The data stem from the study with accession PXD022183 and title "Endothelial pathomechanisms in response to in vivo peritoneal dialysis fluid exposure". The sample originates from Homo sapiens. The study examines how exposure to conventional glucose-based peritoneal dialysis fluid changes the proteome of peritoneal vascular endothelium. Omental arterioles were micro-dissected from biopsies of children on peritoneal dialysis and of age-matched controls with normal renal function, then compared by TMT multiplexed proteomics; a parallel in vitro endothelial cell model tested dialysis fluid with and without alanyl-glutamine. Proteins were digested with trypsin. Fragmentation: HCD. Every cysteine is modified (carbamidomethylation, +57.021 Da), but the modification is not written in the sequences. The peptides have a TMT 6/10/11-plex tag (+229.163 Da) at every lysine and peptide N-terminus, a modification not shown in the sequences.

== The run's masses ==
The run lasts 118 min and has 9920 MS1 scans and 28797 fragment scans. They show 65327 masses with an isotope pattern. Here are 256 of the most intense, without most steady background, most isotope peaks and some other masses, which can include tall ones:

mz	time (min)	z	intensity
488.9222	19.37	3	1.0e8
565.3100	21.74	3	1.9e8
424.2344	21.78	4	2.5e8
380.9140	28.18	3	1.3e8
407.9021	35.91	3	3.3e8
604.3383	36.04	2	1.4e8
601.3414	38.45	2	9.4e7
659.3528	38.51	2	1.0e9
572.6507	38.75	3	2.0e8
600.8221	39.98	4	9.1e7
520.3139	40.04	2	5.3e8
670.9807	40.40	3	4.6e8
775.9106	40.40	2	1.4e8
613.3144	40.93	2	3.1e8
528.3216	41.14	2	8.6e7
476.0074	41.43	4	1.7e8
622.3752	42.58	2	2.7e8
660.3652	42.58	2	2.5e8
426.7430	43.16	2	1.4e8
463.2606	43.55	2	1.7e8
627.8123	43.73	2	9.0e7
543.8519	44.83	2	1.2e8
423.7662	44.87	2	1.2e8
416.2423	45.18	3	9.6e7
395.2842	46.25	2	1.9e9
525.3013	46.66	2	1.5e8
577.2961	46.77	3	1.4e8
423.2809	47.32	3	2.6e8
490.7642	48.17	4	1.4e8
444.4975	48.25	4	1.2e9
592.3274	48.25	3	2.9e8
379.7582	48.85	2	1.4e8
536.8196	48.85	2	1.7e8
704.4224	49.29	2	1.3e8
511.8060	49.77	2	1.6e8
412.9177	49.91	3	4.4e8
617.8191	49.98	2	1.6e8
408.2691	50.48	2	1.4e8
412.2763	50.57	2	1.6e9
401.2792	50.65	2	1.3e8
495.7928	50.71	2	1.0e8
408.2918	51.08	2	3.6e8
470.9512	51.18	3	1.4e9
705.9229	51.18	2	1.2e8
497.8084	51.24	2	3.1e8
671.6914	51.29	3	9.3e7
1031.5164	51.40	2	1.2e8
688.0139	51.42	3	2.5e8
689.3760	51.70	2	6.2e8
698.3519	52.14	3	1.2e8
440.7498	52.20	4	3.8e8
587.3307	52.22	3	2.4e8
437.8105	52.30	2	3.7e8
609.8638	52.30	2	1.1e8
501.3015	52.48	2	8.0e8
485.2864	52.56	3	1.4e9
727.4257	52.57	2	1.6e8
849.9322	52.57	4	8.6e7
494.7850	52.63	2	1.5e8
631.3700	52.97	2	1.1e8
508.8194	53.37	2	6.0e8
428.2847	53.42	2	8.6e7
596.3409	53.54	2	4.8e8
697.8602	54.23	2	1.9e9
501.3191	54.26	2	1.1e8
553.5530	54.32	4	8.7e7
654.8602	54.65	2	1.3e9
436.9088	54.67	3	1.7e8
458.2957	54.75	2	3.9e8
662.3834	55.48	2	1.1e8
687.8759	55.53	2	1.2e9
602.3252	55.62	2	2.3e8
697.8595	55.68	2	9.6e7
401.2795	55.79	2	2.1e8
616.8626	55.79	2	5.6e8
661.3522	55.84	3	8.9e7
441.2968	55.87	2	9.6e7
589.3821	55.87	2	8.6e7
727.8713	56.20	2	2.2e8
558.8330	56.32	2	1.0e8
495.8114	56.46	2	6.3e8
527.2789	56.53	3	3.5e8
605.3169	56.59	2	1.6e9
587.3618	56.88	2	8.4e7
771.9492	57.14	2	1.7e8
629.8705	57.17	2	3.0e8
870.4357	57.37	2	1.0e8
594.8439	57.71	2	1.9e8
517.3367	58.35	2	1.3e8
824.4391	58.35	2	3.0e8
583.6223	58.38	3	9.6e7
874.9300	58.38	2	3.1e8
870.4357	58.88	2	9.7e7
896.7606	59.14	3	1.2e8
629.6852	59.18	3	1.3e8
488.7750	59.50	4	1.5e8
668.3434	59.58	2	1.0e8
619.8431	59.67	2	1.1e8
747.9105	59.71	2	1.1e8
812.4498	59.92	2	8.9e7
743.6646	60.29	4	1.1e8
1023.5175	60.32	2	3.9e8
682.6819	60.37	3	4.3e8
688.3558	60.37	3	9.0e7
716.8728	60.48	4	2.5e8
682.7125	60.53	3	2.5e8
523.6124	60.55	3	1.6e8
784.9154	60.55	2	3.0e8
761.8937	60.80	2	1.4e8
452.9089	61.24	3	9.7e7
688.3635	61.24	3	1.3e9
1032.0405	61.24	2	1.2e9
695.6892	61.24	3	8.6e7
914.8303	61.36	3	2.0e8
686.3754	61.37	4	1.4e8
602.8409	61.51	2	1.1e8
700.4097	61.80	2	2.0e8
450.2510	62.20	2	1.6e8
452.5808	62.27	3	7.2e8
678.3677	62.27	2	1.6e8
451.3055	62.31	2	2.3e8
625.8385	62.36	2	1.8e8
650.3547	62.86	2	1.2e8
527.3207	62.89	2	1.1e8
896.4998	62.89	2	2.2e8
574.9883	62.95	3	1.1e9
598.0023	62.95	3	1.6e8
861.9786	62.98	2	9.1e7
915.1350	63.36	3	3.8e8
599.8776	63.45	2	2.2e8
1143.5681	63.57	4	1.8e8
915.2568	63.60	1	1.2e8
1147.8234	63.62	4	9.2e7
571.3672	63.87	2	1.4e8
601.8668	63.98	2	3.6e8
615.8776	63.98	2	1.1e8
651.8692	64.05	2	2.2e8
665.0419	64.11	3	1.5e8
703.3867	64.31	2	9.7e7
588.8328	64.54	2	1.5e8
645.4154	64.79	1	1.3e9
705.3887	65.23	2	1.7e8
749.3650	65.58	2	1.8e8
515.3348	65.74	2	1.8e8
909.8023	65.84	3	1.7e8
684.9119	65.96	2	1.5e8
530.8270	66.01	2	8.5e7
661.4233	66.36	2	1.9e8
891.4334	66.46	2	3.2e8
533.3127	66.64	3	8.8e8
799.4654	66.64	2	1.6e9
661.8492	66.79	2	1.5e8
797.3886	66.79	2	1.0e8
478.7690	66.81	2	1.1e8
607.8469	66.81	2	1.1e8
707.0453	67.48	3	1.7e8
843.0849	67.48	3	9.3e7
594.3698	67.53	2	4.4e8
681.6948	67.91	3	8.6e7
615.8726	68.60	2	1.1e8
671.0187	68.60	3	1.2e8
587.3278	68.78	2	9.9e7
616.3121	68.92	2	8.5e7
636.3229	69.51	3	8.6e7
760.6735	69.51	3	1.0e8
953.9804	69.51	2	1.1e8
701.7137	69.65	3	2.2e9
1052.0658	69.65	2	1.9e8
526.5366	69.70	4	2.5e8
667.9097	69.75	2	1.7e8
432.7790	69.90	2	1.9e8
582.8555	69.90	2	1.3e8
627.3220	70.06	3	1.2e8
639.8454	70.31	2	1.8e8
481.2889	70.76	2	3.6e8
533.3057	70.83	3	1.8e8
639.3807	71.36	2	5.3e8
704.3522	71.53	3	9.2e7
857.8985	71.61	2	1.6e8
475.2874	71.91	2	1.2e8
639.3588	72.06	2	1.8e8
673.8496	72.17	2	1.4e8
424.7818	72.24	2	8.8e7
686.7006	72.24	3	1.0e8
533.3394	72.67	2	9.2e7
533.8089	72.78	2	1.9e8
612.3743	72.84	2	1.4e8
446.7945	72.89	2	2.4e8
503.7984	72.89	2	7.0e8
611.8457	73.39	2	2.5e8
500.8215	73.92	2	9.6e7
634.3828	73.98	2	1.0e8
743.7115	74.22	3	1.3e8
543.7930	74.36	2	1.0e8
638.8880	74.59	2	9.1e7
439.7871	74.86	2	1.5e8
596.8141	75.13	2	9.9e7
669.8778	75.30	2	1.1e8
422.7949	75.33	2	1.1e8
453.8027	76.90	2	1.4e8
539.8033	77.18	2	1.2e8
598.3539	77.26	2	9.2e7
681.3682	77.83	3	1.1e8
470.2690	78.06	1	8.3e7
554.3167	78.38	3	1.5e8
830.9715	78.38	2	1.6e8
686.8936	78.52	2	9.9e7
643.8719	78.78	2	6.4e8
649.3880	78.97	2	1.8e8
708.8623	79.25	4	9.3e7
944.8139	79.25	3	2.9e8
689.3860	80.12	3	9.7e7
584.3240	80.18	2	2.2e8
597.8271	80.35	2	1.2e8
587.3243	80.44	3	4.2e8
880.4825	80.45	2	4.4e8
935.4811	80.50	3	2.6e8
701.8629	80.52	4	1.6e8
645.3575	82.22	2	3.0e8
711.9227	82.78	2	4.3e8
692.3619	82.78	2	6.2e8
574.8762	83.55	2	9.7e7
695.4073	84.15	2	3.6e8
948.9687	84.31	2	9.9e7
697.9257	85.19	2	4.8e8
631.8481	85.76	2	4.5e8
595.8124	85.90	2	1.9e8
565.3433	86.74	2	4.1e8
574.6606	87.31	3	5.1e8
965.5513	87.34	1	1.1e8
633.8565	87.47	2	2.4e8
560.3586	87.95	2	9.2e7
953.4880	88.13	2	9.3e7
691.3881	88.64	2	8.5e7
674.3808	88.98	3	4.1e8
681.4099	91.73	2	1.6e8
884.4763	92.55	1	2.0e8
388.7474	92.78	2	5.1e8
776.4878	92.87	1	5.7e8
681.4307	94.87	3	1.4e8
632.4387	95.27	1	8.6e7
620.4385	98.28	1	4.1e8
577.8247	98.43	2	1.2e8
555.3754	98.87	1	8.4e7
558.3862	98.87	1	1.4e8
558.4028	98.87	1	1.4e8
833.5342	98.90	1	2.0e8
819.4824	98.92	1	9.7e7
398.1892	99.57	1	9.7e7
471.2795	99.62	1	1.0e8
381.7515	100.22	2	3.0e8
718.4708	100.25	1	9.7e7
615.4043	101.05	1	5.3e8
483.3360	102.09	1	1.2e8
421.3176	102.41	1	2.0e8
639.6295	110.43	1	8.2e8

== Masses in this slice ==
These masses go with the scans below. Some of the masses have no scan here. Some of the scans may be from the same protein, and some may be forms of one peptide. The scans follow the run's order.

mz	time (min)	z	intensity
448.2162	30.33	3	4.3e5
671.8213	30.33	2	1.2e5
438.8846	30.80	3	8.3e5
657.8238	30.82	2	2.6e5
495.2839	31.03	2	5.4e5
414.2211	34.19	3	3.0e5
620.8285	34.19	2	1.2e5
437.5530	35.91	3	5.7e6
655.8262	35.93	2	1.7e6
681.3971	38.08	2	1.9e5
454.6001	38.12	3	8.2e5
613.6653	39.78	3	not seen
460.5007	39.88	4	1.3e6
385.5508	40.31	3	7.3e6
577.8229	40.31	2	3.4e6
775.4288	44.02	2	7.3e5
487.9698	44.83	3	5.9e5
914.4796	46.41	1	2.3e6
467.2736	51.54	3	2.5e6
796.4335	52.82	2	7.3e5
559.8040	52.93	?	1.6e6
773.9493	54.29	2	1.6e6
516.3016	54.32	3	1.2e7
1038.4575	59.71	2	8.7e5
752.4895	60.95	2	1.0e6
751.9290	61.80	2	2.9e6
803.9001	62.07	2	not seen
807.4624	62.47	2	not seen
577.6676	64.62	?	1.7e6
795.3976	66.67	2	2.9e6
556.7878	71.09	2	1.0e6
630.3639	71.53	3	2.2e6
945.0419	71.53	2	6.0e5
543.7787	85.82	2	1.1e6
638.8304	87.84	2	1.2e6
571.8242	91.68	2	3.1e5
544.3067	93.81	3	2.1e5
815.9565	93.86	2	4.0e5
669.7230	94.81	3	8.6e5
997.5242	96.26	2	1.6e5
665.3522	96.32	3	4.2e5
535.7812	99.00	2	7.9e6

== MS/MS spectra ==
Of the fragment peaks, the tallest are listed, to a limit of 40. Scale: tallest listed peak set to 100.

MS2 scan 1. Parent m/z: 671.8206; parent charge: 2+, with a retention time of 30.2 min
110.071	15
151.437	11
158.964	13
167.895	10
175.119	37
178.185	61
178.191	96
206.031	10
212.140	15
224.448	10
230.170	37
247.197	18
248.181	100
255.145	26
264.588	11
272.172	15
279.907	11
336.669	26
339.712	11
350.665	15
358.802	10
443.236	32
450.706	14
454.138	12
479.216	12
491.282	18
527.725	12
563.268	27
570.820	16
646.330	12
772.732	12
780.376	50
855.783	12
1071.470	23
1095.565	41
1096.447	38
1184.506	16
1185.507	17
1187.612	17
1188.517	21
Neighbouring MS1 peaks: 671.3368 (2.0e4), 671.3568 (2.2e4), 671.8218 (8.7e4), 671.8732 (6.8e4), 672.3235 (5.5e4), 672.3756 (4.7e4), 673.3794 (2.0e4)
Fragment annotation:
y1 +R 175.119
y2 +P 272.172
y4 +GN 443.236
y7 +HAE 780.376
b2 +W[Dioxidation]D 563.268
b5++ +HAE 450.706
b6++ +G 479.216
b7 +N 1071.470
y2-NH3 255.145
b7-NH3++ 527.725
imm H 110.071
whole tag 230.170
Best hit: W[Dioxidation]DHAEGNPR (confidence 0.90)

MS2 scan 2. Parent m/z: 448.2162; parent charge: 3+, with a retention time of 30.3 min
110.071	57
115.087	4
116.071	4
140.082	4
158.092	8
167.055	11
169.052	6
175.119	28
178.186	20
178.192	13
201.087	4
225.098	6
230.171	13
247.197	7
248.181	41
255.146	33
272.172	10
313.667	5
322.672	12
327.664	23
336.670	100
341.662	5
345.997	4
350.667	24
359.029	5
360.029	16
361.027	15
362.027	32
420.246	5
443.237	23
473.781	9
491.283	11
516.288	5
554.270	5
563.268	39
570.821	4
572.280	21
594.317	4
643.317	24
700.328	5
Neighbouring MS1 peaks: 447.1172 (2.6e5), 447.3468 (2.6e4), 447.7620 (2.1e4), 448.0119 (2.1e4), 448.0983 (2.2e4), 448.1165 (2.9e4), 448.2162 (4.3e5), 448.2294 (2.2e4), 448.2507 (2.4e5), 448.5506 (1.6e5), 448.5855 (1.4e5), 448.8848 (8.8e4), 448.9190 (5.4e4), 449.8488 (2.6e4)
Same neutral mass as scan 1, in a different charge state and at about the same time. Recurring here: that scan's b2, y1, y2 and y4.
Fragment annotation:
y1 +R 175.119
y2 +P 272.172
y4 +GN 443.237
y5 +E 572.280
y6 +A 643.317
b2 +W[Dioxidation]D 563.268
b3 +H 700.328
b3++ 350.667
y1-NH3 158.092
y2-NH3 255.146
y5-H2O 554.270
b3-H2O++ 341.662
a1 420.246
internal AE 201.087
imm H 110.071
whole tag 230.171
Best hit: W[Dioxidation]DHAEGNPR (confidence 0.90)

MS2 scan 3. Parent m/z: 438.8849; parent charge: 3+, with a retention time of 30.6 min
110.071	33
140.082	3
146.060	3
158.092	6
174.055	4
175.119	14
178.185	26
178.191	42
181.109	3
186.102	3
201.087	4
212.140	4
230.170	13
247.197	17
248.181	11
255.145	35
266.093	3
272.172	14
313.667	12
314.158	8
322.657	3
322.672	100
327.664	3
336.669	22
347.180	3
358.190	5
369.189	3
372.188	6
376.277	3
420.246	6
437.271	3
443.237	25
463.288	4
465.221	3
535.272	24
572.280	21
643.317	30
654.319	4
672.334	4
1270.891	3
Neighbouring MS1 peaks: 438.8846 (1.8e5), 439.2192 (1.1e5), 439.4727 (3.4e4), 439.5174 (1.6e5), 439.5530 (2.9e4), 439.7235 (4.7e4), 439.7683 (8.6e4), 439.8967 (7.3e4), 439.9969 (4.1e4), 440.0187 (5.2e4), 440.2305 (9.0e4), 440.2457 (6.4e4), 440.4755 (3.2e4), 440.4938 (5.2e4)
Relative to scan 1, this peptide measures about 27.99 Da lighter. Recurring here: that scan's y1, y2 and y4. Moved by the same mass, divided by the ion's charge: that scan's b2 to 535.272, b6++ to 465.221.
Fragment annotation:
y1 +R 175.119
y2 +P 272.172
y4 +GN 443.237
y5 +E 572.280
y6 +A 643.317
b1 +W[Trp->Kynurenin] 420.246
b2 +D 535.272
b3 +H 672.334
b3++ 336.669
b4++ +A 372.188
b6++ +EG 465.221
y1-NH3 158.092
y2-NH3 255.145
y3-NH3 369.189
b3-H2O 654.319
b3-H2O++ 327.664
internal AE 201.087
imm H 110.071
whole tag 230.170
Best hit: W[Trp->Kynurenin]DHAEGNPR (confidence 0.90)

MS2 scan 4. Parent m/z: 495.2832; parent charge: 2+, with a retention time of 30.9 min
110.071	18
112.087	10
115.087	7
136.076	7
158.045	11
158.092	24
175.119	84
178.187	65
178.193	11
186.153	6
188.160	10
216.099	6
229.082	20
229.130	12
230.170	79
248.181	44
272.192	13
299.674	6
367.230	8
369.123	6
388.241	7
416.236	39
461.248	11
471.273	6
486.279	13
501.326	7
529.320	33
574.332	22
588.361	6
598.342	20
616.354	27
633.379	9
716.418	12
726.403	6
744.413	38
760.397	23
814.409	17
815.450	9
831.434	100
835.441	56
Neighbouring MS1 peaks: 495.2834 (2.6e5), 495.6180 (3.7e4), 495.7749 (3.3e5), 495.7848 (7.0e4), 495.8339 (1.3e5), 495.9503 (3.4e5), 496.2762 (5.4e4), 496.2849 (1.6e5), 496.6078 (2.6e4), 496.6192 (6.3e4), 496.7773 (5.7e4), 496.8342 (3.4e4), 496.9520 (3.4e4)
Fragment annotation:
y1 +R 175.119
y4 +SQA 461.248
y5 +L 574.332
b2 +GE 416.236
b3 +L 529.320
b4 +S 616.354
b5 +Q 744.413
b6 +A 815.450
y1-NH3 158.092
y2-NH3 229.130
b4-H2O 598.342
b5-H2O 726.403
a2 388.241
a3 501.326
a4 588.361
a5 716.418
p-H2O++ 486.279
imm R-NH3 112.087
whole tag 230.170
Best hit: GELSQAR (confidence 0.95)

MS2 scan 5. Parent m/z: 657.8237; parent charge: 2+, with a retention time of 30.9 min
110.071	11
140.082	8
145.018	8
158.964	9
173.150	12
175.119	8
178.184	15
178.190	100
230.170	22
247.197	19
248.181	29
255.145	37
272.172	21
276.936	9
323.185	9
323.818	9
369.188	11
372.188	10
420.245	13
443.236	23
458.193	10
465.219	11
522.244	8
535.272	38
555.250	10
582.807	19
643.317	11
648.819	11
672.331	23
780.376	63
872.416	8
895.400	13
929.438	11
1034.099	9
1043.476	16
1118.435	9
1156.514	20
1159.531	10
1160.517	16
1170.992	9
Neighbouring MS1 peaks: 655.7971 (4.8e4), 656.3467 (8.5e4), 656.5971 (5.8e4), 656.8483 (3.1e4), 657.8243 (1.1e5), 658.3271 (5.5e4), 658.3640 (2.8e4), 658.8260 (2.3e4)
The same neutral mass as scan 3, at another charge and at about the same time. The peaks in common include that scan's b2, b3, b4++, b6++, y1, y2, y4 and y6.
Fragment annotation:
y1 +R 175.119
y2 +P 272.172
y4 +GN 443.236
y6 +AE 643.317
y7 +H 780.376
y8 +D 895.400
b1 +W[Trp->Kynurenin] 420.245
b2 +D 535.272
b3 +H 672.331
b4++ +A 372.188
b5 +E 872.416
b6 +G 929.438
b6++ 465.219
b7 +N 1043.476
b7++ 522.244
y2-NH3 255.145
y3-NH3 369.188
y5-NH3 555.250
p-H2O++ 648.819
imm H 110.071
whole tag 230.170
Best hit: W[Trp->Kynurenin]DHAEGNPR (confidence 0.90)

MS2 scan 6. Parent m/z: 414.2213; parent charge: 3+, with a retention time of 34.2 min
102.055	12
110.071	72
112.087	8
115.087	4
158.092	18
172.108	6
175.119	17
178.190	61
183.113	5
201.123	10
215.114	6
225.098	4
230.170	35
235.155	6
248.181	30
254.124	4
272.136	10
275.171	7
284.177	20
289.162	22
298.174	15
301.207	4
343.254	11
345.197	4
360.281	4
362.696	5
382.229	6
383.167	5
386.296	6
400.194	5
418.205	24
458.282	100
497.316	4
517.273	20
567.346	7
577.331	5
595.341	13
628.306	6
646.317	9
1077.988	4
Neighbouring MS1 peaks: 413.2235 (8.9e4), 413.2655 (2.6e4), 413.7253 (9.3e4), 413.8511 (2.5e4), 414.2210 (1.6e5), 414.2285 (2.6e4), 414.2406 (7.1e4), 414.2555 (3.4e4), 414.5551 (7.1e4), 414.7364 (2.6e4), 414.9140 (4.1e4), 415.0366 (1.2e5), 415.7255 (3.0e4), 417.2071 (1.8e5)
Fragment annotation:
y1 +R 175.119
y3 +GG 289.162
y4 +E 418.205
y5 +V 517.273
y6 +E 646.317
b1 +L 343.254
b2 +D 458.282
b3 +H 595.341
b3++ 298.174
b4++ +E 362.696
y1-NH3 158.092
y2-NH3 215.114
y3-NH3 272.136
y4-H2O 400.194
y6-H2O 628.306
b3-H2O 577.331
a3 567.346
imm E 102.055
imm H 110.071
imm R-NH3 112.087
whole tag 230.170
Best hit: LDHEVEGGR (confidence 0.99)

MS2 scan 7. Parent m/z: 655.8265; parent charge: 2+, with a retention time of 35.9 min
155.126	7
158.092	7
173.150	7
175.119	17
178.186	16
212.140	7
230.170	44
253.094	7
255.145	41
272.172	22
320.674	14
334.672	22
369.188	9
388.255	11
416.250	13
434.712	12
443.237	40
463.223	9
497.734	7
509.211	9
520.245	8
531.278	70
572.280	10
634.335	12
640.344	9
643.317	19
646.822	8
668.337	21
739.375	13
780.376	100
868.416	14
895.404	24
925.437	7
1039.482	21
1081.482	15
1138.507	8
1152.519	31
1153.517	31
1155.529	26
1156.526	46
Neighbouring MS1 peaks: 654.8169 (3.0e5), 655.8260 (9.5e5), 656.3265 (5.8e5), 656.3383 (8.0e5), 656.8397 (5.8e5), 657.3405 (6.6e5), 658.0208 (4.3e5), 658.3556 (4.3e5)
Against scan 5, the neutral mass is about 3.99 Da lighter. Recurring here: that scan's y1, y2, y4, y6, y7 and y8. Shifted by that mass: scan 5's b1 to 416.250, b2 to 531.278, b3 to 668.337, b5 to 868.416, b6 to 925.437.
Fragment annotation:
y1 +R 175.119
y2 +P 272.172
y4 +GN 443.237
y5 +E 572.280
y6 +A 643.317
y7 +H 780.376
y8 +D 895.404
b1 +W 416.250
b2 +D 531.278
b3 +H 668.337
b4 +A 739.375
b5 +E 868.416
b5++ 434.712
b6 +G 925.437
b6++ 463.223
b7 +N 1039.482
b7++ 520.245
y1-NH3 158.092
y2-NH3 255.145
y3-NH3 369.188
a1 388.255
a3 640.344
p-H2O++ 646.822
internal DH 253.094
whole tag 230.170
Best hit: WDHAEGNPR (confidence 0.99)

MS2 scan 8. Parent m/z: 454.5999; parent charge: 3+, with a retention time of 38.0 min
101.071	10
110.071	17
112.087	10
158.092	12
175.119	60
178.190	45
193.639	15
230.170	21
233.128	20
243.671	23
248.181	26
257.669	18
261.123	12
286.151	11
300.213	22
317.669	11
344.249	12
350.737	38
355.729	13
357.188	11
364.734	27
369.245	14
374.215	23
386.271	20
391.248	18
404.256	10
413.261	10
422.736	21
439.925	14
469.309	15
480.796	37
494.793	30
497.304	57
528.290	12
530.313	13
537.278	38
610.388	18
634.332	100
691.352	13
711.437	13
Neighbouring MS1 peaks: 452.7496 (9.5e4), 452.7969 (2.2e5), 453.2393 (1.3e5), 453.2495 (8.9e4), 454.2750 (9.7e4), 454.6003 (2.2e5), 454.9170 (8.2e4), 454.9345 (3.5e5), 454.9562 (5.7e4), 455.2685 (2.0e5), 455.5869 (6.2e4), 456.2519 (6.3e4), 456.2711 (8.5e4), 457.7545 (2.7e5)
Fragment annotation:
y1 +R 175.119
y3 +AQ 374.215
y4 +Y 537.278
y5 +P 634.332
y5++ 317.669
b1 +R 386.271
b1++ 193.639
b2++ +Q 257.669
b4++ +LT 364.734
b5++ +P 413.261
b6++ +Y 494.793
b7++ +A 530.313
y1-NH3 158.092
y2-NH3 286.151
y3-NH3 357.188
b2-NH3 497.304
b3-NH3 610.388
b4-NH3 711.437
b4-H2O++ 355.729
b5-H2O++ 404.256
internal PY-CO 233.128
internal PY 261.123
imm Q 101.071
imm R-NH3 112.087
whole tag 230.170
Best hit: RQLTPYAQR (confidence 0.99)

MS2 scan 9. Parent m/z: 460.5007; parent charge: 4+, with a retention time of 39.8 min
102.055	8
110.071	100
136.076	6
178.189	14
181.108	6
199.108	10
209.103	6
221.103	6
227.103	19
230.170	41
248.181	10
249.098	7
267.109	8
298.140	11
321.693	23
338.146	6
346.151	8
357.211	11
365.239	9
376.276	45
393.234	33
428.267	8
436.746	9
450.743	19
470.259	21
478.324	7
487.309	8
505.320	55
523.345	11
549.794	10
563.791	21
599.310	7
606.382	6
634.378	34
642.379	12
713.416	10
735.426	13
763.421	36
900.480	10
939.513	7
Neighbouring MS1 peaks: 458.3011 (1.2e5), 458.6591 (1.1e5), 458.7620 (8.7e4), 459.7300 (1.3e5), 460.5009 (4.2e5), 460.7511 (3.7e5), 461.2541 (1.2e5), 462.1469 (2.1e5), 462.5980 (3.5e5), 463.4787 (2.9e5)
Fragment annotation:
y1 +K 376.276
y2 +E 505.320
y3 +H 642.379
y3++ 321.693
y4 +A 713.416
y4++ 357.211
y6 +PE 939.513
y6++ 470.259
b1 +Y 393.234
b3 +LQ 634.378
b4 +E 763.421
b5 +H 900.480
b5++ 450.743
b7++ +PE 563.791
b8++ +A 599.310
y2-H2O 487.309
a1 365.239
a2 478.324
a3 606.382
a4 735.426
internal AH-CO 181.108
internal PE-CO 199.108
internal AH 209.103
internal PE 227.103
internal EH-H2O 249.098
internal EH 267.109
internal PEA 298.140
internal EAH 338.146
imm E 102.055
imm H 110.071
imm Y 136.076
whole tag 230.170
Best hit: YLQEHPEAHEK (confidence 0.99)

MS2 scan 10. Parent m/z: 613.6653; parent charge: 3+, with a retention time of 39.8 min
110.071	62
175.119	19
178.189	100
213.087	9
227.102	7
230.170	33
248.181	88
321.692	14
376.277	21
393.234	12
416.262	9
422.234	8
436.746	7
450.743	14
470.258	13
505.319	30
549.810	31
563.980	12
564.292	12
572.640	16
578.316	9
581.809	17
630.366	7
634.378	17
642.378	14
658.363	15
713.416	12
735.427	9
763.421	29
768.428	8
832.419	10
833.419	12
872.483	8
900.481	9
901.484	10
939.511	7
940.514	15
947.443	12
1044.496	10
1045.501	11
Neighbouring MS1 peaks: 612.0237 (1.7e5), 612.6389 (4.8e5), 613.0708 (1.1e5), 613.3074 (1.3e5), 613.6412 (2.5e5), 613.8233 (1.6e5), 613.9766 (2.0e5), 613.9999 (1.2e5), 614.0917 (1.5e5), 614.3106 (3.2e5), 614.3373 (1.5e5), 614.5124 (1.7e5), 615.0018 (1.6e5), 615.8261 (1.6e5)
Same neutral mass as scan 9, at another charge and at about the same time. The peaks in common include scan 9's b5++, y1, y2, y3, y3++, y4, y6 and y6++.
Fragment annotation:
y1 +K 376.277
y2 +E 505.319
y3 +H 642.378
y3++ 321.692
y4 +A 713.416
y6 +PE 939.511
y6++ 470.258
b1 +Y 393.234
b3 +LQ 634.378
b4 +E 763.421
b5 +H 900.481
b5++ 450.743
a4 735.427
a5 872.483
imm H 110.071
whole tag 230.170
b5 M+1 901.484
Best hit: YLQEHPEAHEK (confidence 0.99)

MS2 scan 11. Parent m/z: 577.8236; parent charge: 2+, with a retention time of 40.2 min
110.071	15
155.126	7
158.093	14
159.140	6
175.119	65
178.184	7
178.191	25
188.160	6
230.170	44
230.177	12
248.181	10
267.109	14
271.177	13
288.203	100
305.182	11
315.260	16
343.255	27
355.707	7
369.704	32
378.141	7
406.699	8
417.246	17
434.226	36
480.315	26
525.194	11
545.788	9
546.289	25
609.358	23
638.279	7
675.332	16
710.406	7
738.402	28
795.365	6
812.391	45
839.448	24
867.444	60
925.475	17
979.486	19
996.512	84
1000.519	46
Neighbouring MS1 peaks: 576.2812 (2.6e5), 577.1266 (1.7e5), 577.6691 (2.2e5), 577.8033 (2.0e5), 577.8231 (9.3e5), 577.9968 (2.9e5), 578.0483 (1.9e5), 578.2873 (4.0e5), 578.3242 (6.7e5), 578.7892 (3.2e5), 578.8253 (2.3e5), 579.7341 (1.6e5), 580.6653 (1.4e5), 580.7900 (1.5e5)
Fragment annotation:
y1 +R 175.119
y2 +L 288.203
y3 +E 417.246
y4 +E 546.289
y5 +E 675.332
y6 +H 812.391
y6++ 406.699
b1 +L 343.255
b2 +H 480.315
b3 +E 609.358
b4 +E 738.402
b4++ 369.704
b5 +E 867.444
b5++ 434.226
y1-NH3 158.093
y2-NH3 271.177
y6-NH3 795.365
a1 315.260
a4 710.406
a5 839.448
internal HE 267.109
internal HEEE 525.194
imm H 110.071
whole tag 230.170
Best hit: LHEEELR (confidence 0.99)

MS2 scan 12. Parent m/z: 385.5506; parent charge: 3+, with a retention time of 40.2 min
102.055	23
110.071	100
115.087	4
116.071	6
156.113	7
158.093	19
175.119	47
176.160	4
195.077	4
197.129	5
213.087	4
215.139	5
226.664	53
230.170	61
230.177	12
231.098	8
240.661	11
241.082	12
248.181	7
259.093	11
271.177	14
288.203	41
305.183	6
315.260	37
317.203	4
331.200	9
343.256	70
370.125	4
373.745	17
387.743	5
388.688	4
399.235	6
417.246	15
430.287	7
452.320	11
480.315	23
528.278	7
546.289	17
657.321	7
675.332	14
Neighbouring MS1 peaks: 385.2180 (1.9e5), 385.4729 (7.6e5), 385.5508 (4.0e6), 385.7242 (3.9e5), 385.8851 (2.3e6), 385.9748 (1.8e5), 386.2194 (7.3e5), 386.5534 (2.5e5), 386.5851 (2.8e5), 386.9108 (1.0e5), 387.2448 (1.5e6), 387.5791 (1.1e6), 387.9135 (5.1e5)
Same neutral mass as scan 11, at another charge and at about the same time. Shared peaks include scan 11's b1, b2, y1, y2, y3, y4 and y5.
Fragment annotation:
y1 +R 175.119
y2 +L 288.203
y3 +E 417.246
y4 +E 546.289
y5 +E 675.332
b1 +L 343.256
b2 +H 480.315
b2++ 240.661
b3++ +E 305.183
y1-NH3 158.093
y2-NH3 271.177
y3-H2O 399.235
y4-H2O 528.278
y5-H2O 657.321
a1 315.260
a2 452.320
internal EE-CO 231.098
internal EE-H2O 241.082
internal EE 259.093
imm E 102.055
imm H 110.071
whole tag 230.170
Best hit: LHEEELR (confidence 0.99)

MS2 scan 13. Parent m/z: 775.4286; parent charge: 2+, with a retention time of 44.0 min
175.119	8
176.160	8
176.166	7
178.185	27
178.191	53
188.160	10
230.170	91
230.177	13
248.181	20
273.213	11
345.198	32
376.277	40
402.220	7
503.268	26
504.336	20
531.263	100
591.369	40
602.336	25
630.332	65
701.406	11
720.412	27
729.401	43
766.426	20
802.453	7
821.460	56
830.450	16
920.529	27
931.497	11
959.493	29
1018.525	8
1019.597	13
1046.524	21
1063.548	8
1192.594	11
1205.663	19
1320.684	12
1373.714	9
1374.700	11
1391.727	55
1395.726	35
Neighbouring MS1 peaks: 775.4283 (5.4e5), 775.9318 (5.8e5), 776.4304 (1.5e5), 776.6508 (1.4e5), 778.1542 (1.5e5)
Fragment annotation:
y1 +K 376.277
y2 +Q 504.336
y3 +S 591.369
y4 +E 720.412
y5 +T 821.460
y6 +V 920.529
y7 +V 1019.597
y9 +GE 1205.663
b1 +N[Deamidated] 345.198
b2 +G 402.220
b3 +E 531.263
b4 +V 630.332
b5 +V 729.401
b6 +T 830.450
b7 +E 959.493
b8 +S 1046.524
a3 503.268
a4 602.336
a5 701.406
a6 802.453
a7 931.497
a8 1018.525
p-H2O++ 766.426
whole tag 230.170
Best hit: N[Deamidated]GEVVTESQK (confidence 0.99)

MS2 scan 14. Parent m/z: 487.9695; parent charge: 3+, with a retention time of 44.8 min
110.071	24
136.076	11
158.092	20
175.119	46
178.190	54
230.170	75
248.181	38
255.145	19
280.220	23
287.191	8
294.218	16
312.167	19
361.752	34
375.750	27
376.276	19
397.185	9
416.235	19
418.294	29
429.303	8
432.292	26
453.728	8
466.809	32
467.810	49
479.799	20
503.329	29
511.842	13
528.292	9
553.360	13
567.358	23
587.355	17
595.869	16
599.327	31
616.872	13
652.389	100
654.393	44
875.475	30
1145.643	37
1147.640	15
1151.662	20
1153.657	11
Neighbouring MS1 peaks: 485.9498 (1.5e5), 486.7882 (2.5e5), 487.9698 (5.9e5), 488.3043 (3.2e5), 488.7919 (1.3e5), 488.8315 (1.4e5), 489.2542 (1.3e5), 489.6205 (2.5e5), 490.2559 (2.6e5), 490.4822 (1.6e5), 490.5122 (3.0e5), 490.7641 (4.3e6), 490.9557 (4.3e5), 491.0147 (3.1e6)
Fragment annotation:
y1 +R 175.119
y5 528.292
y6 +A 599.327
y8 +YI 875.475
b1++ +K 294.218
b2++ +Y 375.750
b3++ +I 432.292
b4++ +A 467.810
b5++ +A 503.329
b6++ +Q 567.358
b7++ +G 595.869
y1-NH3 158.092
y2-NH3 255.145
y3-NH3 312.167
b7-NH3++ 587.355
imm Y 136.076
whole tag 230.170
Best hit: KYIAAQGPR (confidence 0.99)

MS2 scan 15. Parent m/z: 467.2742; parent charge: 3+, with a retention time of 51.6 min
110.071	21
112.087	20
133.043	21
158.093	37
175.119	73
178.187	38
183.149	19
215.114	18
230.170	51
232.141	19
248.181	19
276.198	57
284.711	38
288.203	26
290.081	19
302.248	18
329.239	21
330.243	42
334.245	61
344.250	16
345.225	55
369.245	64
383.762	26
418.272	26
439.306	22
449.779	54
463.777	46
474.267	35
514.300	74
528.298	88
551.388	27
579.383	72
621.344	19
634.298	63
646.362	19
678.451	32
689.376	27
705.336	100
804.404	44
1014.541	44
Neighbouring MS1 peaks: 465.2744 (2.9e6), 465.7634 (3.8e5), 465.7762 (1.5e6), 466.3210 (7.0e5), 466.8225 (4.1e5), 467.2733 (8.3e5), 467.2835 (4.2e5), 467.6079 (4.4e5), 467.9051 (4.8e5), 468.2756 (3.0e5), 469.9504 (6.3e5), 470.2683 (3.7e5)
Fragment annotation:
y1 +R 175.119
y2 +G 232.141
y3 +L 345.225
y4 +E 474.267
y5 +C 634.298
y6 +A 705.336
y7 +V 804.404
y9 +PI 1014.541
b5++ 383.762
b6++ +C 463.777
b7++ +E 528.298
y1-NH3 158.093
y2-NH3 215.114
b3-NH3 579.383
b4-NH3 678.451
internal CE 290.081
imm R-NH3 112.087
imm C(cam) 133.043
whole tag 230.170
Best hit: RPIVACELGR (confidence 0.99)

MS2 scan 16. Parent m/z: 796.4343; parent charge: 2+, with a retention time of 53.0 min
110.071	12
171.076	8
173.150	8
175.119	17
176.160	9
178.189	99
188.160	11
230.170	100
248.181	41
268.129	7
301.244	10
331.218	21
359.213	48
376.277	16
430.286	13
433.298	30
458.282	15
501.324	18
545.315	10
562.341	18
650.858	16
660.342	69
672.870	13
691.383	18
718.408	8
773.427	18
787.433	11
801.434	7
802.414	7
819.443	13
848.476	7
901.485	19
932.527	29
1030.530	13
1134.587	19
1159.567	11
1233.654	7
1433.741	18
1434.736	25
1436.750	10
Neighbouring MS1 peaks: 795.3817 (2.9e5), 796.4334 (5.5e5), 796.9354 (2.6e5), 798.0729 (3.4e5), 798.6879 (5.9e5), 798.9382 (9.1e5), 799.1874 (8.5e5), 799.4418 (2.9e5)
Fragment annotation:
y1 +K 376.277
y2 +G 433.298
y3 +E 562.341
y4 +E 691.383
y5 +Q 819.443
y6 +L 932.527
y8 +SD 1134.587
y9 +V 1233.654
b1 +E 359.213
b2 +V 458.282
b3 +S 545.315
b4 +D 660.342
b5 +L 773.427
b6 +Q 901.485
b7 +E 1030.530
b8 +E 1159.567
y5-H2O 801.434
y5-NH3 802.414
a1 331.218
a2 430.286
p-H2O++ 787.433
whole tag 230.170
Best hit: EVSDLQEEGK (confidence 0.99)

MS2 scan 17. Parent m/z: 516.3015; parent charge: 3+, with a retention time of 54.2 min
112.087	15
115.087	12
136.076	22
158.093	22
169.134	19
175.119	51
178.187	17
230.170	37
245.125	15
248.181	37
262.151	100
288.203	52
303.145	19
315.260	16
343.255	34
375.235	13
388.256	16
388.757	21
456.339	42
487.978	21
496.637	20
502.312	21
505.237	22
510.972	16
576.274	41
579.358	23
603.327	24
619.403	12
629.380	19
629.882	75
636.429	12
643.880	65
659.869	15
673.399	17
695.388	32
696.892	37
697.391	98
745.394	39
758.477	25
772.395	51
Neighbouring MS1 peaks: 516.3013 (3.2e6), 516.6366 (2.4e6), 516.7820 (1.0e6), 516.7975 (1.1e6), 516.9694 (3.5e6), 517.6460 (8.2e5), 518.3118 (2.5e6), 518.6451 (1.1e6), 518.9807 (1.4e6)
Fragment annotation:
y1 +R 175.119
y2 +S 262.151
y5 +GGE 505.237
y6 +A 576.274
y8 +PV 772.395
b1 +I 343.255
b2 +I 456.339
b3 +Y 619.403
b4++ +R 388.256
y1-NH3 158.093
y2-NH3 245.125
b4-NH3 758.477
a1 315.260
imm R-NH3 112.087
imm Y 136.076
whole tag 230.170
Best hit: IIYRPVAGGESR (confidence 0.99)

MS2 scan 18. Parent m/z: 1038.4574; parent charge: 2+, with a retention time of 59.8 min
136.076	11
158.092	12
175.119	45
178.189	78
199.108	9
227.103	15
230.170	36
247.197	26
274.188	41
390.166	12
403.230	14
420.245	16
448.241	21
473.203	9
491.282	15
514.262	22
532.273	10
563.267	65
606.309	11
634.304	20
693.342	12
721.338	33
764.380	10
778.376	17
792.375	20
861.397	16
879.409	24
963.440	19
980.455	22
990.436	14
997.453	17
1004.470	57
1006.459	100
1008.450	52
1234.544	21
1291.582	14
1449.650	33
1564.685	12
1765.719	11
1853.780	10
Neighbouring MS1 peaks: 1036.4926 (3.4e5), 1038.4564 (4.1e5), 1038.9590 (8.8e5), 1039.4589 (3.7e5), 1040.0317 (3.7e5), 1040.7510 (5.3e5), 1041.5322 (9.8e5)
Fragment annotation:
y1 +R 175.119
y2 +V 274.188
y3 +E 403.230
y4 +E 532.273
b1 +W[Dioxidation] 448.241
b2 +D 563.267
b3 +A 634.304
b4 +S 721.338
b5 +A 792.375
b6 +S 879.409
b7 +E 1008.450
b9 +PE 1234.544
y1-NH3 158.092
y4-H2O 514.262
y6-CH4SO 778.376
y8-CH4SO 1004.470
y11-CH4SO 1291.582
y13-CH4SO 1449.650
y14-CH4SO 1564.685
b6-H2O 861.397
b7-H2O 990.436
a1 420.245
a3 606.309
a4 693.342
a5 764.380
a7 980.455
p-CH4SO++ 1006.459
internal EP-CO 199.108
internal EP 227.103
internal PEY 390.166
imm Y 136.076
whole tag 230.170
Best hit: W[Dioxidation]DASASEPEYM[Oxidation]EEVR (confidence 0.80); alternatively W[Dioxidation]DASASEP[Oxidation]EYMEEVR (confidence 0.10)

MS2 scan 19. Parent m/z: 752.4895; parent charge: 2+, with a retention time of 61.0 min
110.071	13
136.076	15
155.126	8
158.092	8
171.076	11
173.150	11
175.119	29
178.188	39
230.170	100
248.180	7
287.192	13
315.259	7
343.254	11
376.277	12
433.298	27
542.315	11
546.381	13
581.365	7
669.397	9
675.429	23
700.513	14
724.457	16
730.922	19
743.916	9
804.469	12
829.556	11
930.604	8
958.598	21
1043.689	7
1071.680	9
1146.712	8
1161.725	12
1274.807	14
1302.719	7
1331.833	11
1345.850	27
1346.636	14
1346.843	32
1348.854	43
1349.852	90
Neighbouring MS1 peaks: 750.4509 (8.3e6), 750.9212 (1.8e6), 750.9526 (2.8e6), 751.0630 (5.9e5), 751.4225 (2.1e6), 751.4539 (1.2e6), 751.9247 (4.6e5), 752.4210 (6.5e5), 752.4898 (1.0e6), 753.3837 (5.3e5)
Fragment annotation:
y1 +K 376.277
y2 +G 433.298
y3 +I 546.381
y4 +E 675.429
y5 +E 804.469
y6 +K 1161.725
y6++ 581.365
b1 +L 343.254
b2 +K 700.513
b3 +E 829.556
b4 +E 958.598
b5 +I 1071.680
a1 315.259
a4 930.604
a5 1043.689
whole tag 230.170
Best hit: LKEEIGK (confidence 0.70); alternatively LKEELGK (confidence 0.30)

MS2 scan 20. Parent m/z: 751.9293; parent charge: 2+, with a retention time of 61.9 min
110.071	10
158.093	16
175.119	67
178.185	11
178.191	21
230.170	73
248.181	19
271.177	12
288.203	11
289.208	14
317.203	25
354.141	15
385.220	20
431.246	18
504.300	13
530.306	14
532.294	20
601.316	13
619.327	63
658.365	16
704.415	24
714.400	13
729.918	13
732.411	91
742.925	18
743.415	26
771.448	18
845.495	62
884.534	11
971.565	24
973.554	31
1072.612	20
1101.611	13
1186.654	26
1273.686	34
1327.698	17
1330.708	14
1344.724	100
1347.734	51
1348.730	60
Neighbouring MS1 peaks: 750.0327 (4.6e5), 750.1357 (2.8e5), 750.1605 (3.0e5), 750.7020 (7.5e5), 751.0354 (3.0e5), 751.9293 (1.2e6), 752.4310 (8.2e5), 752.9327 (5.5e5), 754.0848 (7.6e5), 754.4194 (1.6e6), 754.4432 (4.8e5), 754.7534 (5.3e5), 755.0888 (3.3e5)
Fragment annotation:
y1 +R 175.119
y2 +L 288.203
y4 +QN 530.306
y5 +Q 658.365
y6 +L 771.448
y7 +L 884.534
y8 +S 971.565
y9 +T 1072.612
y10 +N 1186.654
b1 +S 317.203
b2 +N 431.246
b3 +T 532.294
b4 +S 619.327
b5 +L 732.411
b6 +L 845.495
b7 +Q 973.554
b8 +Q 1101.611
y1-NH3 158.093
y2-NH3 271.177
y3-NH3 385.220
b4-H2O 601.316
b5-H2O 714.400
a1 289.208
a3 504.300
a5 704.415
p-H2O++ 742.925
p-NH3++ 743.415
whole tag 230.170
Best hit: SNTSLLQQNLR (confidence 0.99)

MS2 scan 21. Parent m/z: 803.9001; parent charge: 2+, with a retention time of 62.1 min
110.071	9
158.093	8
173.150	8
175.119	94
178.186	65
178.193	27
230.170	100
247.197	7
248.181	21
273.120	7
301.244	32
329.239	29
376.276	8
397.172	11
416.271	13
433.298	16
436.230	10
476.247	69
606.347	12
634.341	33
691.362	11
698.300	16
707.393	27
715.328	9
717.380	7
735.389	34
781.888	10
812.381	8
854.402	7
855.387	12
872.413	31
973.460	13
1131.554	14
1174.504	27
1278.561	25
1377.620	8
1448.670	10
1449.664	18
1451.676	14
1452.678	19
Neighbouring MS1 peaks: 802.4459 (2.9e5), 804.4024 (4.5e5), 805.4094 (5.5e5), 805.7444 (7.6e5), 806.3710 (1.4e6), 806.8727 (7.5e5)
Fragment annotation:
y1 +R 175.119
y4 +SVD 476.247
y8 872.413
y9 +T 973.460
y11 +SW[Dioxidation] 1278.561
b1 +V 329.239
b2 +S 416.271
b3 +W[Dioxidation] 634.341
b4 +T 735.389
b8 1131.554
y1-NH3 158.093
y2-NH3 273.120
y8-H2O 854.402
y8-NH3 855.387
y10-NH3 1174.504
b4-H2O 717.380
a1 301.244
a3 606.347
a4 707.393
internal PPSD 397.172
whole tag 230.170
Best hit: VSW[Dioxidation]TPPSDSVDR (confidence 0.90)

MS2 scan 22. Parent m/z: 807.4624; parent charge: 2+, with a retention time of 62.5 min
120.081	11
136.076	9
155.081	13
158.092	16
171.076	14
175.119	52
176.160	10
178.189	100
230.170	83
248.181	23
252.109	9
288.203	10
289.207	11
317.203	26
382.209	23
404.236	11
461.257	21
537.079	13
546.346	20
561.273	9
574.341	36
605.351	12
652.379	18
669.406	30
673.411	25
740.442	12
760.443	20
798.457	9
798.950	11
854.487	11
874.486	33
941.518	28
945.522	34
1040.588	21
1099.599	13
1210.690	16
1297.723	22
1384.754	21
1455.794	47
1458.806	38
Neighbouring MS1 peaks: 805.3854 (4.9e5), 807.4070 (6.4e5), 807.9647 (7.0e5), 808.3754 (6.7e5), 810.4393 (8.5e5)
Fragment annotation:
y1 +R 175.119
y2 +I 288.203
y6 669.406
y7 +A 740.442
y8 +N 854.487
y9 +S 941.518
y10 +V 1040.588
y12 +GL 1210.690
y13 +S 1297.723
b1 +S 317.203
b2 +S 404.236
b3 +G 461.257
b4 +L 574.341
b5 +V 673.411
b6 +S 760.443
b7 +N 874.486
b8 +A 945.522
b10 +PG 1099.599
y1-NH3 158.092
y6-NH3 652.379
a1 289.207
a4 546.346
p-H2O++ 798.457
p-NH3++ 798.950
internal PG 155.081
internal PGVQ 382.209
whole tag 230.170
Best hit: SSGLVSNAPGVQIR (confidence 0.99)

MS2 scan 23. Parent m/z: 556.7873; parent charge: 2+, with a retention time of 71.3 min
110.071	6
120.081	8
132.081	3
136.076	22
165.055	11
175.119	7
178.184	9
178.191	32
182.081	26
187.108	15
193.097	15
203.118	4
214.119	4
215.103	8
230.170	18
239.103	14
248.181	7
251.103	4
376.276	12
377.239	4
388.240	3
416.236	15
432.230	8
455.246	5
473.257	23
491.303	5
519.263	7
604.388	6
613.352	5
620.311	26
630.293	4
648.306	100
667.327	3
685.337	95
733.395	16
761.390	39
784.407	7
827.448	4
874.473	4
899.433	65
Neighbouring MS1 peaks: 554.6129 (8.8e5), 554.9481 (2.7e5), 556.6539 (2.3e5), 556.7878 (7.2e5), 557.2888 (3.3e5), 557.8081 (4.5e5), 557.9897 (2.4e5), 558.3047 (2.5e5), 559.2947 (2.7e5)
Fragment annotation:
y1 +Y 182.081
y2 +G 239.103
b2 +SD 432.230
b3 +S 519.263
b4 +E 648.306
b5 +I 761.390
b6 +I 874.473
b4-H2O 630.293
a4 620.311
a5 733.395
imm Y 136.076
whole tag 230.170
Best hit: SDSEIIGY (confidence 0.99)

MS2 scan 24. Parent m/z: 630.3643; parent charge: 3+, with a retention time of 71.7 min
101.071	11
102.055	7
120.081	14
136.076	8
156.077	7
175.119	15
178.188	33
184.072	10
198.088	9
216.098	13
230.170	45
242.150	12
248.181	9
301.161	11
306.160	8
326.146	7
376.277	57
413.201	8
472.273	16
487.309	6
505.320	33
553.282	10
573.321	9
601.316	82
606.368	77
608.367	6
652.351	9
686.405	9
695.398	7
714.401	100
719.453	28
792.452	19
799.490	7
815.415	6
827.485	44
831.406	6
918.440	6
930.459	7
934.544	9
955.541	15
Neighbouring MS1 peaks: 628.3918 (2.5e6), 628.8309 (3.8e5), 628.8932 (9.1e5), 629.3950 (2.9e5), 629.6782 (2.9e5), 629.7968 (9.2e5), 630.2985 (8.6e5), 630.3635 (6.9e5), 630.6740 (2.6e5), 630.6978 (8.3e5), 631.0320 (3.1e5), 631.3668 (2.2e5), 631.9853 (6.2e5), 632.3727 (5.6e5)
Fragment annotation:
y1 +K 376.277
y2 +E 505.320
y3 +T 606.368
y4 +L 719.453
y6 +SQ 934.544
b2 +NQ 472.273
b3 +E 601.316
b4 +L 714.401
b5 +L 827.485
b6 +Q 955.541
y2-H2O 487.309
a3 573.321
a4 686.405
a5 799.490
internal QS-H2O 198.088
internal QS 216.098
internal LQ 242.150
imm Q 101.071
imm E 102.055
whole tag 230.170
Best hit: NQELLQSQLTEK (confidence 0.99)

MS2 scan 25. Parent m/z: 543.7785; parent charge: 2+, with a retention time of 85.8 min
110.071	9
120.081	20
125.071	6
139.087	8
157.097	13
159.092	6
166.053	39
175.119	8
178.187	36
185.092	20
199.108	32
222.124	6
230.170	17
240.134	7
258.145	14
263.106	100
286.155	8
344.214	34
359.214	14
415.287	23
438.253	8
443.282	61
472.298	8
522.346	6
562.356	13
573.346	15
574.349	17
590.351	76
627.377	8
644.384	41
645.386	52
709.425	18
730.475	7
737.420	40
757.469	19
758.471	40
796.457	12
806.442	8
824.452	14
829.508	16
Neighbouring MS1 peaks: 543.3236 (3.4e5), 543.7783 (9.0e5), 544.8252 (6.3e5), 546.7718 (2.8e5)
Fragment annotation:
y1 +M[Oxidation] 166.053
y2 +P 263.106
b1 +N 344.214
b2 +V 443.282
b3 +F 590.351
b4 +F 737.420
b5 +S 824.452
y2-CH4SO 199.108
b5-H2O 806.442
a2 415.287
a3 562.356
a4 709.425
a5 796.457
internal SP-CO 157.097
internal SP 185.092
imm F 120.081
whole tag 230.170
Best hit: NVFFSPM[Oxidation] (confidence 0.98)

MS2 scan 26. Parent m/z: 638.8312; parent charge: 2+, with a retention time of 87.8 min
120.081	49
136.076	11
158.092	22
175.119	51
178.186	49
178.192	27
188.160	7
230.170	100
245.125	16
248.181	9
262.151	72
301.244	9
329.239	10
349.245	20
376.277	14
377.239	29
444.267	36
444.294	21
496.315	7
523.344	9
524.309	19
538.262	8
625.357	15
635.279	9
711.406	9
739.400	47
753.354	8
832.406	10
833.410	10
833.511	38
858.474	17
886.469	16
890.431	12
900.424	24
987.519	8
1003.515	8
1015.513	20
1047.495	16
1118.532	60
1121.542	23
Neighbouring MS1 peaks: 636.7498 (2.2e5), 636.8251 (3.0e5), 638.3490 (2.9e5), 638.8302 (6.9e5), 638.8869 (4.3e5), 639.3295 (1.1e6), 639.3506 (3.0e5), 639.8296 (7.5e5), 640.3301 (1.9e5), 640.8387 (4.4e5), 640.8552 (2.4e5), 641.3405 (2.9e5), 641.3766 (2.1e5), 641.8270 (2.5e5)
Fragment annotation:
y1 +R 175.119
y2 +S 262.151
y4 +FE 538.262
y6 +TN 753.354
y7 +F 900.424
b1 +F 377.239
b2 +F 524.309
b3 +T 625.357
b4 +N 739.400
b5 +F 886.469
b6 +E 1015.513
y1-NH3 158.092
y2-NH3 245.125
y5-NH3 635.279
a1 349.245
a2 496.315
a4 711.406
a5 858.474
a6 987.519
imm F 120.081
whole tag 230.170
Best hit: FFTNFESR (confidence 0.99)

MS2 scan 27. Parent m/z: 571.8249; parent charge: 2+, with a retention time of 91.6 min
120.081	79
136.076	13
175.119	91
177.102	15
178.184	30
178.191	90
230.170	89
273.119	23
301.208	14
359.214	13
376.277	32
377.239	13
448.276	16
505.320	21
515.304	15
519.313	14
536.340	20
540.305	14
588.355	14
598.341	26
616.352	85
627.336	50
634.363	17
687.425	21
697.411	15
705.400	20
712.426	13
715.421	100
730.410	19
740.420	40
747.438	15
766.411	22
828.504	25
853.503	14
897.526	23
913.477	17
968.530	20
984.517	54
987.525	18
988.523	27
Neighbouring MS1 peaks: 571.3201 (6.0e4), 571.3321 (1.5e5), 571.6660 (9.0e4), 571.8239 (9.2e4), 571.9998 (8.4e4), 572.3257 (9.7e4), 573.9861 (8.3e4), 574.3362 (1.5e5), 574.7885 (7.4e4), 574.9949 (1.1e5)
Fragment annotation:
y1 +R 175.119
y6 766.411
b1 +F 377.239
b2 +Y 540.305
b3 +S 627.336
b4 +L 740.420
b5 +L 853.503
b6 +D 968.530
y2-NH3 273.119
a4 712.426
imm F 120.081
imm Y 136.076
whole tag 230.170
Best hit: FYSLLDR (confidence 0.98)

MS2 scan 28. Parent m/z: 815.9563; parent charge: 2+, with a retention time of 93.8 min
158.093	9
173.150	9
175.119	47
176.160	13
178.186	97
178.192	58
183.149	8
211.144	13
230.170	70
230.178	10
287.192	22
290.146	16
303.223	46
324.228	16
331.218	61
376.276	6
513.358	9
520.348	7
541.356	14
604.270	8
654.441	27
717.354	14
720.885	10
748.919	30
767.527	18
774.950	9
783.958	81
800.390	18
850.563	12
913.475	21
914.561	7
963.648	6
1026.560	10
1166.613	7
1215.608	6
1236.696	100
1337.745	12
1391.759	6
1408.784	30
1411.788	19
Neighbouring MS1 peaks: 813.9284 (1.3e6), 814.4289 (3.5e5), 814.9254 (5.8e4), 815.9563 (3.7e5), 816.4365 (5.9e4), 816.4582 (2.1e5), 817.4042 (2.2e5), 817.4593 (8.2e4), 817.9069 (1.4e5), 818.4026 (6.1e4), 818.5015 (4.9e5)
Fragment annotation:
y1 +R 175.119
y2 +D 290.146
y5 +GQE 604.270
y6 +L 717.354
b1 +T 331.218
b3 +PL 541.356
b4 +L 654.441
b5 +L 767.527
b6 +M[Oxidation] 914.561
y1-NH3 158.093
y7-CH4SO 800.390
y8-CH4SO 913.475
y9-CH4SO 1026.560
y11-CH4SO 1236.696
b6-CH4SO 850.563
b7-CH4SO 963.648
a1 303.223
a3 513.358
p-CH4SO++ 783.958
internal PLL 324.228
whole tag 230.170
Best hit: TPLLLM[Oxidation]LGQEDR (confidence 0.99)

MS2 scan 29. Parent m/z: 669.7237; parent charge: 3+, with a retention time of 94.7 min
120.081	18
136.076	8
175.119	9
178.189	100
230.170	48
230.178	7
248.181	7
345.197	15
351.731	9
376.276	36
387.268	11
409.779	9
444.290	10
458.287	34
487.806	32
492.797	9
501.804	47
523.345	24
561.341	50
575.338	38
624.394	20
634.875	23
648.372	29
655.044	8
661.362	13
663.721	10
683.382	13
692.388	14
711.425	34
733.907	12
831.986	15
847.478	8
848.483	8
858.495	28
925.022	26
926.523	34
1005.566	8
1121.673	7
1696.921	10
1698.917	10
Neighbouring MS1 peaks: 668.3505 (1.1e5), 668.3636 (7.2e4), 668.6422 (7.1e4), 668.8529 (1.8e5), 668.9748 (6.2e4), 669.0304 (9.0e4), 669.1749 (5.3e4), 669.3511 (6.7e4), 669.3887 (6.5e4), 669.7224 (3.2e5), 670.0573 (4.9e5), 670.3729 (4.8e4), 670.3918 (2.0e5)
Fragment annotation:
y1 +K 376.276
y2 +F 523.345
y3 +T 624.394
y4 +S 711.425
y5 +F 858.495
y6 +F 1005.566
y10++ 831.986
b1 +D 345.197
b2++ +K 351.731
b4++ +VN 458.287
b5++ +S 501.804
b6++ +F 575.338
b8++ +FS 692.388
b5-H2O++ 492.797
b8-H2O++ 683.382
b9-H2O++ 733.907
p-H2O+++ 663.721
imm F 120.081
whole tag 230.170
Best hit: DKVNSFFSTFK (confidence 0.99)

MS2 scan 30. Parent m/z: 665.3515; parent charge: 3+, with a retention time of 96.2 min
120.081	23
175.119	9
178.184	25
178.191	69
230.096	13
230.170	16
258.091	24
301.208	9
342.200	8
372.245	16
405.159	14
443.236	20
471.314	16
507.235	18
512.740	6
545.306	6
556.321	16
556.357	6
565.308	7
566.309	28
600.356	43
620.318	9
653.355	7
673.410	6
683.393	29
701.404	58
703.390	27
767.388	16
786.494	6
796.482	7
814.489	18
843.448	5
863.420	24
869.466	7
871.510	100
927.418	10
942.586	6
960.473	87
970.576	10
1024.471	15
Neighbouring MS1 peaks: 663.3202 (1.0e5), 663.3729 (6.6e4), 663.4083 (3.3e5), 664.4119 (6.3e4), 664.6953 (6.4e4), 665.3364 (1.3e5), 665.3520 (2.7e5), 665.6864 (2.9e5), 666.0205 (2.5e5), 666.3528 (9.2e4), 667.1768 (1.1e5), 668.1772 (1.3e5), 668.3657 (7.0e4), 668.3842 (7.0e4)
Fragment annotation:
y1 +R 175.119
y5 507.235
y6 +L 620.318
y7 +F 767.388
y8 +C 927.418
y9 +P 1024.471
y9++ 512.740
b1 +A 301.208
b2 +A 372.245
b3 +V 471.314
b4 +E 600.356
b5 +T 701.404
b6 +L 814.489
b7 +G 871.510
b8 +V 970.576
y5-CH4SO 443.236
y6-CH4SO 556.321
y7-CH4SO 703.390
y8-CH4SO 863.420
y9-CH4SO 960.473
b5-H2O 683.393
b6-H2O 796.482
a5 673.410
a6 786.494
a8 942.586
internal PC-CO 230.096
internal PC 258.091
internal PCF 405.159
imm F 120.081
whole tag 230.170
Best hit: AAVETLGVPCFLGGM[Oxidation]AR (confidence 0.99)

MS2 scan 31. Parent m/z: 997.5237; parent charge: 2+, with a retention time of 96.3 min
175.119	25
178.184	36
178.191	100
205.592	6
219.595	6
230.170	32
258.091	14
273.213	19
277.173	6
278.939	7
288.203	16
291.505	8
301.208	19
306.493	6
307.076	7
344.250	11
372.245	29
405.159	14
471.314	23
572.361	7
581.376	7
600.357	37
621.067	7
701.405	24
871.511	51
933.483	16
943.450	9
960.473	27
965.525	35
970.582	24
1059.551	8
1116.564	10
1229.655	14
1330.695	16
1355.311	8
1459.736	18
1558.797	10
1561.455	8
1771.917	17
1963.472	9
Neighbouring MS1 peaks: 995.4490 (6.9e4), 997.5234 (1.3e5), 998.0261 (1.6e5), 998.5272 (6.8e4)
Same neutral mass as scan 30, in a different charge state and at about the same time. Shared peaks include that scan's b1, b2, b3, b4, b5, b7, b8 and y1.
Fragment annotation:
y1 +R 175.119
b1 +A 301.208
b2 +A 372.245
b3 +V 471.314
b4 +E 600.357
b5 +T 701.405
b7 +LG 871.511
b8 +V 970.582
y9-CH4SO 960.473
y11-CH4SO 1116.564
y12-CH4SO 1229.655
y13-CH4SO 1330.695
y14-CH4SO 1459.736
a1 273.213
a2 344.250
a4 572.361
p-CH4SO++ 965.525
internal PCF 405.159
whole tag 230.170
Best hit: AAVETLGVPCFLGGM[Oxidation]AR (confidence 0.99)

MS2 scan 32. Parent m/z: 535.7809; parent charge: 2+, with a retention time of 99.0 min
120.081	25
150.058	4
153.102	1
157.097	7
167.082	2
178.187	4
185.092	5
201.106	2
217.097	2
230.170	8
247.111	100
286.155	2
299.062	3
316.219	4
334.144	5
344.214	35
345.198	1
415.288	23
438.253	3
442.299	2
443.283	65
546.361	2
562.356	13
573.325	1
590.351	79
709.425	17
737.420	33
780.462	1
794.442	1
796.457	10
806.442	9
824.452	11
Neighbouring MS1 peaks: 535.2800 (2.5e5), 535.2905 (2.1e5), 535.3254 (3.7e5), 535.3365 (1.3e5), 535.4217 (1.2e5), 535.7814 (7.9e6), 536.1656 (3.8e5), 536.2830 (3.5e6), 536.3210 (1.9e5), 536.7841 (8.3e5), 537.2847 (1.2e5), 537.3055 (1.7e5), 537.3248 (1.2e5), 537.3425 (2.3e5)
Against scan 25, the neutral mass is about 16.00 Da lighter. Shared peaks include scan 25's b1, b2, b3, b4 and b5. Shifted by that mass: scan 25's y1 to 150.058, y2 to 247.111.
Fragment annotation:
y1 +M 150.058
y2 +P 247.111
y3 +S 334.144
b1 +N 344.214
b2 +V 443.283
b3 +F 590.351
b4 +F 737.420
b5 +S 824.452
b3-NH3 573.325
b5-H2O 806.442
a1 316.219
a2 415.288
a3 562.356
a4 709.425
a5 796.457
internal SP-CO 157.097
internal SP-H2O 167.082
internal SP 185.092
imm F 120.081
whole tag 230.170
Best hit: NVFFSPM (confidence 0.99)

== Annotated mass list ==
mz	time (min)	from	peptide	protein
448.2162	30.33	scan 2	W[Dioxidation]DHAEGNPR	COL12A1
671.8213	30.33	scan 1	W[Dioxidation]DHAEGNPR	COL12A1
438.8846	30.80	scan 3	W[Trp->Kynurenin]DHAEGNPR	COL12A1
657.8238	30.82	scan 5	W[Trp->Kynurenin]DHAEGNPR	COL12A1
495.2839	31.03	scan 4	GELSQAR	PRPH
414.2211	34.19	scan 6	LDHEVEGGR	DOCK1 (or a close relative)
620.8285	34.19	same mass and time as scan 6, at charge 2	LDHEVEGGR	DOCK1 (or a close relative)
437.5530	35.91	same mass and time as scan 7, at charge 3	WDHAEGNPR	COL12A1
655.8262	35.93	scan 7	WDHAEGNPR	COL12A1
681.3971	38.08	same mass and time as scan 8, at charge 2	RQLTPYAQR	APOA4
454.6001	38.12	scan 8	RQLTPYAQR	APOA4
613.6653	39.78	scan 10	YLQEHPEAHEK	DOCK1
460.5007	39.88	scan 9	YLQEHPEAHEK	DOCK1
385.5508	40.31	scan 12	LHEEELR	PRPH
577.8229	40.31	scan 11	LHEEELR	PRPH
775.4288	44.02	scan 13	N[Deamidated]GEVVTESQK	PRPH
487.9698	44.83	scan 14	KYIAAQGPR	PTPRC
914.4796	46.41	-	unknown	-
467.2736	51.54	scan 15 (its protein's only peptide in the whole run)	RPIVACELGR	RTF2 (rests on one peptide)
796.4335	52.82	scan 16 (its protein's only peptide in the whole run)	EVSDLQEEGK	PARVB (rests on one peptide)
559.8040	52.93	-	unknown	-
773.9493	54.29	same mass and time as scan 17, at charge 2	IIYRPVAGGESR	COL12A1
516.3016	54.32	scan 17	IIYRPVAGGESR	COL12A1
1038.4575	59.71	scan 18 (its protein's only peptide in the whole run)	W[Dioxidation]DASASEPEYM[Oxidation]EEVR (site uncertain)	MFN2 (rests on one peptide)
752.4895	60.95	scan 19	LKEEIGK (I or L uncertain)	APOA4 (or a close relative)
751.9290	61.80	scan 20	SNTSLLQQNLR	DOCK1
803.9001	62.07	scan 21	VSW[Dioxidation]TPPSDSVDR	COL12A1
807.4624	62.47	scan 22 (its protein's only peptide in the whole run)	SSGLVSNAPGVQIR	LCAT (rests on one peptide)
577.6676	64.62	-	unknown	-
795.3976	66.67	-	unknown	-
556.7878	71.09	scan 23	SDSEIIGY	USO1
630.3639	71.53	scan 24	NQELLQSQLTEK	USO1
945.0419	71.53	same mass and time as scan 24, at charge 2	NQELLQSQLTEK	USO1
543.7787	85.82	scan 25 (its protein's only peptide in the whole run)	NVFFSPM[Oxidation]	SERPINB6 (or a close relative) (rests on one peptide)
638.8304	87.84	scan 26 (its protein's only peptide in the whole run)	FFTNFESR	PNPO (rests on one peptide)
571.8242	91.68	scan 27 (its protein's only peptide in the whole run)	FYSLLDR	OPHN1 (rests on one peptide)
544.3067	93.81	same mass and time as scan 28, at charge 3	TPLLLM[Oxidation]LGQEDR	APEH
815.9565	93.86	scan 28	TPLLLM[Oxidation]LGQEDR	APEH
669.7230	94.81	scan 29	DKVNSFFSTFK	APOA4
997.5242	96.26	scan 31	AAVETLGVPCFLGGM[Oxidation]AR	ILVBL
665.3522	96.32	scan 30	AAVETLGVPCFLGGM[Oxidation]AR	ILVBL
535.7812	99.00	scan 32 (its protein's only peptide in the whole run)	NVFFSPM	SERPINB6 (or a close relative) (rests on one peptide)

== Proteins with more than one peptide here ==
- Scans 1, 2, 3, 5, 7, 17 and 21: 3 peptides of Collagen alpha-1(XII) chain (COL12A1, Q99715). These scans cover residues 755-766, 1403-1414 and 1864-1872 of its 3063 residues.
- Scans 4, 11, 12 and 13: 3 peptides of Peripherin (PRPH, P41219). These scans cover residues 127-133, 231-237 and 447-456 of its 470 residues.
- Scans 6, 9, 10 and 20: 3 peptides of Dedicator of cytokinesis protein 1 (DOCK1, Q14185). These scans cover residues 627-637, 1132-1140 and 1550-1560 of its 1865 residues. 1 of the peptides could also come from a close relative.
- Scans 8, 19 and 29: 3 peptides of Apolipoprotein A-IV (APOA4, P06727). These scans cover residues 98-104, 155-163 and 349-359 of its 396 residues. 1 of the peptides could also come from a close relative.
- Scans 23 and 24: 2 peptides of General vesicular transport factor p115 (USO1, O60763). These scans cover residues 74-81 and 745-756 of its 962 residues.